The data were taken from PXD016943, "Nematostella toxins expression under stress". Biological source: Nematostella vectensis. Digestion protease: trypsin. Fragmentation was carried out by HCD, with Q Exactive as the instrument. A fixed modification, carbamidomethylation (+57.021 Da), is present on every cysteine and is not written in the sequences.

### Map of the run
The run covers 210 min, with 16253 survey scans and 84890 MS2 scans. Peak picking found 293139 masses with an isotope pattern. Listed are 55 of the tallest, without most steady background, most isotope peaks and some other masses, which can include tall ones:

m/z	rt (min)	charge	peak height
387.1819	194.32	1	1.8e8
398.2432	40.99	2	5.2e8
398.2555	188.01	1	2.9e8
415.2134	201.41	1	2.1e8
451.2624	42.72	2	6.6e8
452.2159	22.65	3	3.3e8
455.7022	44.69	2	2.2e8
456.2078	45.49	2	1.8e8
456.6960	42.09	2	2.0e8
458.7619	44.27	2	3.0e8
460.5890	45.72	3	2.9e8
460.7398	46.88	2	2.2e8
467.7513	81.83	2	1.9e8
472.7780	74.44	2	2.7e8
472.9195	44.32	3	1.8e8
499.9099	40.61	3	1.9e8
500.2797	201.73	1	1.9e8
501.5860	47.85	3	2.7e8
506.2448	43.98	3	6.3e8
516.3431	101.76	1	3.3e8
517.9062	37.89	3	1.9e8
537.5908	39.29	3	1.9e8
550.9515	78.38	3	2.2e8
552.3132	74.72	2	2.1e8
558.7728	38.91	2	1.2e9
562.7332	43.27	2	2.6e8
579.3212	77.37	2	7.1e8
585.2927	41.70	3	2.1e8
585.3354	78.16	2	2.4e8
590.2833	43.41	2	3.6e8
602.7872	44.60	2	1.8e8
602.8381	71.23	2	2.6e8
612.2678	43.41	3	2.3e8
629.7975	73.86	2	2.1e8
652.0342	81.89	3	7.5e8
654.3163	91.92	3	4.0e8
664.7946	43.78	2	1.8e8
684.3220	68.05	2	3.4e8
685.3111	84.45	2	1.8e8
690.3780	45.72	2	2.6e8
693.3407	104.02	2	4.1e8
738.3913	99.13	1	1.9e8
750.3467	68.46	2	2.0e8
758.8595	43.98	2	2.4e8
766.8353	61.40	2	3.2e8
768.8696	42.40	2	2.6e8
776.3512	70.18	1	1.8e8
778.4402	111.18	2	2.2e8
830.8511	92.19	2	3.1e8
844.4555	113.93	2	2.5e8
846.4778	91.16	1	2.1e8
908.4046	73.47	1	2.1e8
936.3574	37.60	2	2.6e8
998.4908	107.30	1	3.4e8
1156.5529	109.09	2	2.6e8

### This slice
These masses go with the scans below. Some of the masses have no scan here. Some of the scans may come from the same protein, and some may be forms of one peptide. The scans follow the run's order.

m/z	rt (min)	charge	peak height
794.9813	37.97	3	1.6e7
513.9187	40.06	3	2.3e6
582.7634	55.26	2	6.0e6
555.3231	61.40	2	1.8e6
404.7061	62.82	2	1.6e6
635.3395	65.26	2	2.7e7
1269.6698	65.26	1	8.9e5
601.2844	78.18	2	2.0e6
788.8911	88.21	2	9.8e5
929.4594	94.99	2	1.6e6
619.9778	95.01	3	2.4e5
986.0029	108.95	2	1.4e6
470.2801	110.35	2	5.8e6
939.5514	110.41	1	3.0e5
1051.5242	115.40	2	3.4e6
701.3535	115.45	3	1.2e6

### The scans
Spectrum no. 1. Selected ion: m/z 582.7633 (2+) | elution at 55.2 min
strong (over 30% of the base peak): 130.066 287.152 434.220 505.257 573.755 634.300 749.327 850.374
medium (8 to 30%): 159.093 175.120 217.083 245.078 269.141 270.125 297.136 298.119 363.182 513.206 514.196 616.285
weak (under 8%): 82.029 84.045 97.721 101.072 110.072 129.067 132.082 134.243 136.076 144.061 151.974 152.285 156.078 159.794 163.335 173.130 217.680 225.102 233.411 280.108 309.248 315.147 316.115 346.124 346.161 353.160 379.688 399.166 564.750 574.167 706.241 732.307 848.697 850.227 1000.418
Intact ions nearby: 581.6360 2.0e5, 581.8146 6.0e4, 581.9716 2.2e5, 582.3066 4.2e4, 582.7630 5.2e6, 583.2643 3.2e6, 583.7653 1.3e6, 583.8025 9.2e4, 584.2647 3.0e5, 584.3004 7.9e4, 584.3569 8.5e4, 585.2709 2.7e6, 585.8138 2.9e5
Sequence: QWTDEAAGMR
ID confidence: near certain, 99%
Source protein: NodB homology domain-containing protein (NEMVEDRAFT_v1g140878, A7T0W4)
Annotated peaks: imm E-H2O = 84.045, a1 = 101.072, int. AG = 129.067, imm W = 159.093, y1 = 175.120, int. TD = 217.083, int. DE = 245.078, a2 = 287.152, b2-H2O = 297.136, b2-NH3 = 298.119, b2 = 315.147, int. DEA = 316.115, int. TDE = 346.124, y3 = 363.182, b3-NH3 = 399.166, y4 = 434.220, y5 = 505.257, b4-H2O = 513.206, b4-NH3 = 514.196, prec-H2O^2 = 573.755, y6-H2O = 616.285, y6 = 634.300, y7-NH3 = 732.307, y7 = 749.327, y8 = 850.374

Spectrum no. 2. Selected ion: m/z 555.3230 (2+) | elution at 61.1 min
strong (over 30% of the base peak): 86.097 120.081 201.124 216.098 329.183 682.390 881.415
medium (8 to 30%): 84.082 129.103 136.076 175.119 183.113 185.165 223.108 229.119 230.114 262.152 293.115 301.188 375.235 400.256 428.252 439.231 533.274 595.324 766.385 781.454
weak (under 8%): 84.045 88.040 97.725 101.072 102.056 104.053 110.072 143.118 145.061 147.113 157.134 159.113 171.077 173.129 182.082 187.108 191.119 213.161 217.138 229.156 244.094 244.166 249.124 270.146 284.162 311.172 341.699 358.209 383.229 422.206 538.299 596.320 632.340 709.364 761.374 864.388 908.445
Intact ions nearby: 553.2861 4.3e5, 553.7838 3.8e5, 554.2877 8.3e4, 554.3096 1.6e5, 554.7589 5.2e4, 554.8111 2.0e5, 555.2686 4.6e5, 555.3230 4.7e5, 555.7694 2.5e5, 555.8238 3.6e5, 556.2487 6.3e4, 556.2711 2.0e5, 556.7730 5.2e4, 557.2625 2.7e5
Sequence: SGALVPGGLNPK
ID confidence: near certain, 99%
Source protein: NodB homology domain-containing protein (NEMVEDRAFT_v1g140878, A7T0W4)
Annotated peaks: imm K-NH3 = 84.082, imm L/I = 86.097, y1-H2O = 129.103, b2 = 145.061, y1 = 147.113, b3 = 216.098, y2 = 244.166, a4 = 301.188, b4-H2O = 311.172, b4 = 329.183, y7^2 = 341.699, y3 = 358.209, a5 = 400.256, b5 = 428.252, int. PGGLN = 439.231, y7 = 682.390, y8 = 781.454

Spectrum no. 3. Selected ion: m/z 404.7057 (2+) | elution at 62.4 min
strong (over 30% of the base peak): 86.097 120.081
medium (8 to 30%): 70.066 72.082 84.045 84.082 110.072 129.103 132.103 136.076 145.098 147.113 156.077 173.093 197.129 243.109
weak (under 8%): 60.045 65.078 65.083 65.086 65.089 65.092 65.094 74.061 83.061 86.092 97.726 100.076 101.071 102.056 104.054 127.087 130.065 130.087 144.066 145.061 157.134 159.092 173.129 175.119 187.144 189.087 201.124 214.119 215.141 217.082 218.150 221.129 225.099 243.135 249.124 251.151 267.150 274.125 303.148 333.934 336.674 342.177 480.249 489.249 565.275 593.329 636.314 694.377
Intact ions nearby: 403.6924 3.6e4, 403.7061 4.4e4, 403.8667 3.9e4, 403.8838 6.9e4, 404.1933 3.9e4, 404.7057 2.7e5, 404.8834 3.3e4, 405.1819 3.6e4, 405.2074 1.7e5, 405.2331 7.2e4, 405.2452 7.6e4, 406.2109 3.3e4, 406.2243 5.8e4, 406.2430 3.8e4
Sequence: ATFFVSH
ID confidence: likely, 80%
Source protein: NodB homology domain-containing protein (NEMVEDRAFT_v1g140878, A7T0W4), if the peptide is right
Annotated peaks: imm S = 60.045, imm V = 72.082, imm T = 74.061, imm H = 110.072, imm F = 120.081, a2 = 145.098, y1 = 156.077, b2 = 173.093, y2-H2O = 225.099, y2 = 243.109, y3 = 342.177, y4 = 489.249, y5 = 636.314

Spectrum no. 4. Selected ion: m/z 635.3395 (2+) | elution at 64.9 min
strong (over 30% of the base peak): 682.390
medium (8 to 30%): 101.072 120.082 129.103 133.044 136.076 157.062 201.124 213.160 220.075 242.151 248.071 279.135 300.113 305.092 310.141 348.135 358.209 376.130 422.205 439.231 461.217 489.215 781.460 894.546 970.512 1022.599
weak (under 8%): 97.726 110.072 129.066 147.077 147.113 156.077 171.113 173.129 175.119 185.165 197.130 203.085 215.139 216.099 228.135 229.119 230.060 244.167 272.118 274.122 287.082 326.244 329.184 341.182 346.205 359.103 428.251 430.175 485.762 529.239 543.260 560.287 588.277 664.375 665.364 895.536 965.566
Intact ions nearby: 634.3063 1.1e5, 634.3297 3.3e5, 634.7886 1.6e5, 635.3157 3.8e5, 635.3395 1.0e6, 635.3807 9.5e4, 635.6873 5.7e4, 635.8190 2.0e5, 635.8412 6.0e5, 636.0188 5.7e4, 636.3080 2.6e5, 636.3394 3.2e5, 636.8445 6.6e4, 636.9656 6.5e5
Compared with scan 2, this peptide measures about 160.03 Da heavier. The peaks in common include scan 2's y1, y2, y3, y7 and y8. Shifted by that mass: that scan's b2 to 305.092 (b3 here), b3 to 376.130 (b4 here), b4 to 489.215 (b5 here), b5 to 588.277 (b6 here).
Sequence: CSGALVPGGLNPK
ID confidence: near certain, 99%
Source protein: NodB homology domain-containing protein (NEMVEDRAFT_v1g140878, A7T0W4)
Annotated peaks: int. GA-CO = 101.072, int. GA = 129.066, y1-H2O = 129.103, a1 = 133.044, y1 = 147.113, int. GL = 171.113, int. LV-CO = 185.165, int. VP = 197.130, int. LV = 213.160, int. SGA = 216.099, a2 = 220.075, int. LN = 228.135, b2-H2O = 230.060, int. GAL = 242.151, y2 = 244.167, b2 = 248.071, b3-H2O = 287.082, b3 = 305.092, int. SGAL = 329.184, y3-NH3 = 341.182, a4 = 348.135, y3 = 358.209, b4 = 376.130, int. PGGLN = 439.231, a5 = 461.217, b5 = 489.215, a6 = 560.287, b6 = 588.277, y7-NH3 = 665.364, y7 = 682.390, y8 = 781.460, y9 = 894.546, y11 = 1022.599

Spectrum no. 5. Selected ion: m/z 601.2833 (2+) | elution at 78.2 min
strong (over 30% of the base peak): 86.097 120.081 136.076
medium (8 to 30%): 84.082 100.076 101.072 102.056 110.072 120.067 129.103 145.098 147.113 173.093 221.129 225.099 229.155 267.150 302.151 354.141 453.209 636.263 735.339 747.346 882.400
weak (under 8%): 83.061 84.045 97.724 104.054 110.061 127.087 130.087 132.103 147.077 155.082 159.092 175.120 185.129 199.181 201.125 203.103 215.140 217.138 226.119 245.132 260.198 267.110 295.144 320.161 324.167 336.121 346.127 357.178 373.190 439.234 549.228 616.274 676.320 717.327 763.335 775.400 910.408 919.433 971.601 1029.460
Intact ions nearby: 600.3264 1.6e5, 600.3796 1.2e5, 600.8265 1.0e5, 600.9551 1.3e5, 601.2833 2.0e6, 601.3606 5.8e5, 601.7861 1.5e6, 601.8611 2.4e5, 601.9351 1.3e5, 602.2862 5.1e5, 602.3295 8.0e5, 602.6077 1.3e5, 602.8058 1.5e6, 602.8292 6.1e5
Sequence: ATFFVSHEYT
ID confidence: near certain, 99%
Source protein: NodB homology domain-containing protein (NEMVEDRAFT_v1g140878, A7T0W4)
Annotated peaks: imm E-H2O = 84.045, y1-H2O = 102.056, imm H = 110.072, y1 = 120.067, imm F = 120.081, imm Y = 136.076, a2 = 145.098, b2-H2O = 155.082, b2 = 173.093, int. SH = 225.099, int. HE = 267.110, int. FF-CO = 267.150, int. FF = 295.144, b3-H2O = 302.151, b3 = 320.161, int. VSH = 324.167, int. SHE = 354.141, int. VSHE = 453.209, y4 = 549.228, y5 = 636.263, y6-H2O = 717.327, y6 = 735.339, y7 = 882.400, b8 = 919.433, y8 = 1029.460

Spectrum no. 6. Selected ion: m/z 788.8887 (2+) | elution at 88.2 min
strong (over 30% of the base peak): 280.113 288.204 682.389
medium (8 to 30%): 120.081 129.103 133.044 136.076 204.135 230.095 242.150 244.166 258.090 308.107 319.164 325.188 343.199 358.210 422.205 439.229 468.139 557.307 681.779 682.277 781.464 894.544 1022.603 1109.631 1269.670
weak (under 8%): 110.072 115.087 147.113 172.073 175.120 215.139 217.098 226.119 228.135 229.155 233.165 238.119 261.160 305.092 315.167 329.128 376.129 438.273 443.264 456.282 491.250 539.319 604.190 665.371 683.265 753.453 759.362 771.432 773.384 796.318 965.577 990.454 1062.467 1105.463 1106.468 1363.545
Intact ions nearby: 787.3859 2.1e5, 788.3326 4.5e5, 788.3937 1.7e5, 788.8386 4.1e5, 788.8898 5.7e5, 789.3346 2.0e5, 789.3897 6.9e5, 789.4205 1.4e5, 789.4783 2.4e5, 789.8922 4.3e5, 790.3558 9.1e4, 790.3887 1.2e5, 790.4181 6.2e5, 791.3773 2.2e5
Against scan 4, this peptide measures about 307.10 Da heavier. Shared peaks include that scan's y1, y2, y3, y7, y8, y9 and y11. Shifted by that mass: that scan's b5 to 796.318 (b7 here).
Sequence: CFCSGALVPGGLNPK
ID confidence: near certain, 99%
Source protein: NodB homology domain-containing protein (NEMVEDRAFT_v1g140878, A7T0W4)
Annotated peaks: imm F = 120.081, y1-H2O = 129.103, a1 = 133.044, y1 = 147.113, int. LN = 228.135, int. GAL = 242.150, y2 = 244.166, a2 = 280.113, int. CSG = 305.092, b2 = 308.107, int. LNP = 325.188, y3 = 358.210, int. CSGA = 376.129, int. PGGLN = 439.229, b3 = 468.139, y7-NH3 = 665.371, y7 = 682.389, y8 = 781.464, b7 = 796.318, y9 = 894.544, y10 = 965.577, y11 = 1022.603, b11 = 1106.468, y12 = 1109.631, y13 = 1269.670

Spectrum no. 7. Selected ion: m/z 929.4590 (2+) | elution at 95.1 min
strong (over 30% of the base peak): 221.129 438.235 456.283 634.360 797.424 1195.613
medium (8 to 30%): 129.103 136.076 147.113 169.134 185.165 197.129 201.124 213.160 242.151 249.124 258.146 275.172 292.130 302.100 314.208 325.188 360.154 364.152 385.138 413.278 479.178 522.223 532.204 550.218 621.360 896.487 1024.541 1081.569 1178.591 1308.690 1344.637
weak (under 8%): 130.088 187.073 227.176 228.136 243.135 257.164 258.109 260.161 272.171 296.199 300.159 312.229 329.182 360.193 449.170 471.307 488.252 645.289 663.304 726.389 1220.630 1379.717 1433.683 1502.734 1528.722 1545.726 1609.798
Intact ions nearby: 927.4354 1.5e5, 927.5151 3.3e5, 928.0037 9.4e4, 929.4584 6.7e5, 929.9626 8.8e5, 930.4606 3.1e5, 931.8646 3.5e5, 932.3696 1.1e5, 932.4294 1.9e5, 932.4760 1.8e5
Sequence: TFDDAINGQVYPVYQK
ID confidence: near certain, 99%
Source protein: NodB homology domain-containing protein (NEMVEDRAFT_v1g140878, A7T0W4)
Annotated peaks: y1-H2O = 129.103, y1-NH3 = 130.088, imm Y = 136.076, y1 = 147.113, int. PV-CO = 169.134, int. DA = 187.073, int. PV = 197.129, a2 = 221.129, int. IN = 228.136, b2 = 249.124, y2-NH3 = 258.146, y2 = 275.172, int. YQ = 292.130, int. DDA = 302.100, int. VYP = 360.193, b3 = 364.152, y3 = 438.235, int. FDDA = 449.170, b4 = 479.178, int. QVYP = 488.252, a5 = 522.223, b5-H2O = 532.204, b5 = 550.218, y5 = 634.360, b6-H2O = 645.289, b6 = 663.304, y6 = 797.424, y7 = 896.487, y8 = 1024.541, y9 = 1081.569, y10-NH3 = 1178.591, y10 = 1195.613, y11 = 1308.690, y12 = 1379.717, y14 = 1609.798

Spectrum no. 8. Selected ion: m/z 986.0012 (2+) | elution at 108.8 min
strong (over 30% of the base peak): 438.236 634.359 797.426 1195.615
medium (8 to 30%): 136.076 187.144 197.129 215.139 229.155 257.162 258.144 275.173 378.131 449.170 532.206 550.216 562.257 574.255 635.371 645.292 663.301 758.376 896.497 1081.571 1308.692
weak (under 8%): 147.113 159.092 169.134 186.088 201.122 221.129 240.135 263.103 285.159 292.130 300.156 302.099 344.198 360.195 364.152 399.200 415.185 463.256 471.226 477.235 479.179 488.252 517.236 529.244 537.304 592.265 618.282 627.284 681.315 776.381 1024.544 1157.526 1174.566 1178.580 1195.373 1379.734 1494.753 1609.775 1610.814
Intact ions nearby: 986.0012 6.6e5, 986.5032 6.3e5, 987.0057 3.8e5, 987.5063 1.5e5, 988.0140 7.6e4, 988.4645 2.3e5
Compared with scan 7, the neutral mass is about 113.08 Da heavier. Recurring here: scan 7's y6, y7, y8, y9, y10, y11, y12 and y14. Moved by the same mass: scan 7's b3 to 477.235 (b4 here), b4 to 592.265 (b5 here), b5 to 663.301 (b6 here), b6 to 776.381 (b7 here).
Sequence: LTFDDAINGQVYPVYQK
ID confidence: near certain, 99%
Source protein: NodB homology domain-containing protein (NEMVEDRAFT_v1g140878, A7T0W4)
Annotated peaks: imm Y = 136.076, y1 = 147.113, int. GQ = 186.088, a2 = 187.144, b2-H2O = 197.129, b2 = 215.139, y2-H2O = 257.162, y2-NH3 = 258.144, int. FD = 263.103, y2 = 275.173, int. ING = 285.159, int. YQ = 292.130, int. DAI = 300.156, int. DDA = 302.099, b3-H2O = 344.198, int. VYP = 360.195, int. TFD = 364.152, int. FDD = 378.131, int. NGQV = 399.200, int. DDAI = 415.185, y3 = 438.236, int. FDDA = 449.170, b4 = 477.235, int. TFDD = 479.179, int. QVYP = 488.252, y4 = 537.304, b5-H2O = 574.255, b5 = 592.265, y5 = 634.359, b6-H2O = 645.292, b6 = 663.301, b7-H2O = 758.376, b7 = 776.381, y6 = 797.426, y7 = 896.497, y8 = 1024.544, y9 = 1081.571, b11-NH3 = 1157.526, b11 = 1174.566, y10-NH3 = 1178.580, y10 = 1195.615, y11 = 1308.692, y12 = 1379.734, y13 = 1494.753, y14 = 1609.775

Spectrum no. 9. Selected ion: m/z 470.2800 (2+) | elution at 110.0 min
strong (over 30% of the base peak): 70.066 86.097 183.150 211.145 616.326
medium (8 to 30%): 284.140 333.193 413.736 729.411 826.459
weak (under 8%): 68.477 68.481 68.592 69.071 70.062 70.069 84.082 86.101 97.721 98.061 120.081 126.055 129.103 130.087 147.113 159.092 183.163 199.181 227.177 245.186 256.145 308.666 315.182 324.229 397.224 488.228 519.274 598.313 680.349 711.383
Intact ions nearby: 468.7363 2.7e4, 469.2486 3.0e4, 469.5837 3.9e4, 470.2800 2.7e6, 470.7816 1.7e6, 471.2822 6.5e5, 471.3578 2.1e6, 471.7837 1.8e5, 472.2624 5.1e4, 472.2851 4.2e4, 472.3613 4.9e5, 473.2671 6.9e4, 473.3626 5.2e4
Sequence: LPIPWWK
ID confidence: near certain, 99%
Source protein: NodB homology domain-containing protein (NEMVEDRAFT_v1g140878, A7T0W4)
Annotated peaks: imm P = 70.066, imm K-NH3 = 84.082, imm L/I = 86.097, y1-H2O = 129.103, y1-NH3 = 130.087, y1 = 147.113, imm W = 159.092, a2 = 183.150, b2 = 211.145, int. PW-CO = 256.145, int. PW = 284.140, y4^2 = 308.666, y2-H2O = 315.182, b3 = 324.229, y2 = 333.193, int. IPW = 397.224, y6^2 = 413.736, y3 = 519.274, y4-H2O = 598.313, y4 = 616.326, y5 = 729.411, y6 = 826.459

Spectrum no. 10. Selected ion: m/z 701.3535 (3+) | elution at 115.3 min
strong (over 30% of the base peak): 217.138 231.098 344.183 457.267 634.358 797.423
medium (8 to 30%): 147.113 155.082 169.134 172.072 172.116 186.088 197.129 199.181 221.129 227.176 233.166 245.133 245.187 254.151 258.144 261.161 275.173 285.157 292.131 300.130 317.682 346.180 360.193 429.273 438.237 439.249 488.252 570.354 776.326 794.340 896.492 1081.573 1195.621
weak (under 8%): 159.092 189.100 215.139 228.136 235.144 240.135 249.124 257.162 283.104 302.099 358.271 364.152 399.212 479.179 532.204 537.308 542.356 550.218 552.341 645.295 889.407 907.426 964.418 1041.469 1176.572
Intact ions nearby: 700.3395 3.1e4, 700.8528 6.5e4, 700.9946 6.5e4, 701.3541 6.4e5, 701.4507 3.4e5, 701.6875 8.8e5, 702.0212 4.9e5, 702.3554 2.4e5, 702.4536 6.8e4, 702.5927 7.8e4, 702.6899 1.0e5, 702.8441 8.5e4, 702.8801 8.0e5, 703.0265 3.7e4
Compared with scan 8, this peptide measures about 131.05 Da heavier. Shared peaks include that scan's y2, y3, y4, y5, y6, y7, y9 and y10. Moved by the same mass: scan 8's b2 to 346.180 (b3 here), b6 to 794.340 (b7 here), b7 to 907.426 (b8 here).
Sequence: MLTFDDAINGQVYPVYQK
ID confidence: near certain, 99%
Source protein: NodB homology domain-containing protein (NEMVEDRAFT_v1g140878, A7T0W4)
Annotated peaks: y1 = 147.113, a2 = 217.138, b2 = 245.133, y2-H2O = 257.162, y2-NH3 = 258.144, y2 = 275.173, int. ING = 285.157, int. NGQ = 300.130, int. DDA = 302.099, y5^2 = 317.682, b3 = 346.180, int. VYP = 360.193, int. TFD = 364.152, y6^2 = 399.212, y3 = 438.237, int. TFDD = 479.179, int. QVYP = 488.252, y4 = 537.308, y5 = 634.358, b7-H2O = 776.326, b7 = 794.340, y6 = 797.423, y7 = 896.492, b8 = 907.426, y9 = 1081.573, y10 = 1195.621

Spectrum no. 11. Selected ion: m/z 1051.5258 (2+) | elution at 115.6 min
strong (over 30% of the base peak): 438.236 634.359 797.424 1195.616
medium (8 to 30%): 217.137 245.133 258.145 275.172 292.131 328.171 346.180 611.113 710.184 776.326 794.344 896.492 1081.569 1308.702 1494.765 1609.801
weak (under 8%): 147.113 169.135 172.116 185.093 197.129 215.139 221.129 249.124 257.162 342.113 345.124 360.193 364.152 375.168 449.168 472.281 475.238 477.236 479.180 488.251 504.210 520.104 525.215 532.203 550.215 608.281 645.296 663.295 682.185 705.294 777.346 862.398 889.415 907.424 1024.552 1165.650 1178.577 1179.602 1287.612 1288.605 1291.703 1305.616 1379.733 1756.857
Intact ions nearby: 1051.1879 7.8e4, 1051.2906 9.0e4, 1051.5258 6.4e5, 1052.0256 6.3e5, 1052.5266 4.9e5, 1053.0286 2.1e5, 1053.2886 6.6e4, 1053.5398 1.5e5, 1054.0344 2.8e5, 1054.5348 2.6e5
Same neutral mass as scan 10, at another charge and at about the same time. Shared peaks include scan 10's y1, y2, y3, y5, y6, y7, y9 and y10.
Sequence: MLTFDDAINGQVYPVYQK
ID confidence: near certain, 99%
Source protein: NodB homology domain-containing protein (NEMVEDRAFT_v1g140878, A7T0W4)
Annotated peaks: y1 = 147.113, int. PV-CO = 169.135, int. PV = 197.129, int. LT = 215.139, a2 = 217.137, int. TF-CO = 221.129, b2 = 245.133, int. TF = 249.124, y2-H2O = 257.162, y2-NH3 = 258.145, y2 = 275.172, int. YQ = 292.131, b3-H2O = 328.171, b3 = 346.180, int. VYP = 360.193, int. TFD = 364.152, y3 = 438.236, int. FDDA = 449.168, b4-H2O = 475.238, int. LTFD = 477.236, int. TFDD = 479.180, int. QVYP = 488.251, b5 = 608.281, y5 = 634.359, b6-H2O = 705.294, b7-H2O = 776.326, b7 = 794.344, y6 = 797.424, b8-H2O = 889.415, y7 = 896.492, b8 = 907.424, y8 = 1024.552, y9 = 1081.569, y10-NH3 = 1178.577, y10 = 1195.616, b12-H2O = 1287.612, b12-NH3 = 1288.605, b12 = 1305.616, y11 = 1308.702, y12 = 1379.733, y13 = 1494.765, y14 = 1609.801, y15 = 1756.857

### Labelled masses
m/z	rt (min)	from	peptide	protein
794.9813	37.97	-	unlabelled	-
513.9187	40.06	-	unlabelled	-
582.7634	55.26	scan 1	QWTDEAAGMR	NodB homology domain-containing protein (A7T0W4)
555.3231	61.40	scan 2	SGALVPGGLNPK	NodB homology domain-containing protein (A7T0W4)
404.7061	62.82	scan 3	ATFFVSH (uncertain)	NodB homology domain-containing protein (A7T0W4), if the peptide is right
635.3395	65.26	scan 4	CSGALVPGGLNPK	NodB homology domain-containing protein (A7T0W4)
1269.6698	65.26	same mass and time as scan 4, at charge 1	CSGALVPGGLNPK	NodB homology domain-containing protein (A7T0W4)
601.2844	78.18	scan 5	ATFFVSHEYT	NodB homology domain-containing protein (A7T0W4)
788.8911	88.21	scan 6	CFCSGALVPGGLNPK	NodB homology domain-containing protein (A7T0W4)
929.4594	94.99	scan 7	TFDDAINGQVYPVYQK	NodB homology domain-containing protein (A7T0W4)
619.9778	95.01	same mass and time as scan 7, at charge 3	TFDDAINGQVYPVYQK	NodB homology domain-containing protein (A7T0W4)
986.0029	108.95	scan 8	LTFDDAINGQVYPVYQK	NodB homology domain-containing protein (A7T0W4)
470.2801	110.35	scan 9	LPIPWWK	NodB homology domain-containing protein (A7T0W4)
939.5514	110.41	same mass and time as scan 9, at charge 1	LPIPWWK	NodB homology domain-containing protein (A7T0W4)
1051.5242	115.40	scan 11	MLTFDDAINGQVYPVYQK	NodB homology domain-containing protein (A7T0W4)
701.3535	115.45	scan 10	MLTFDDAINGQVYPVYQK	NodB homology domain-containing protein (A7T0W4)

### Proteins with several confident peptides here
- Scans 1, 2, 4, 5, 6, 7, 8, 9, 10 and 11: 9 peptides of NodB homology domain-containing protein (NEMVEDRAFT_v1g140878, A7T0W4). These scans cover residues 14-28, 35-52, 67-76, 100-106 and 112-121 of its 355 residues. Scan 3 may belong here too.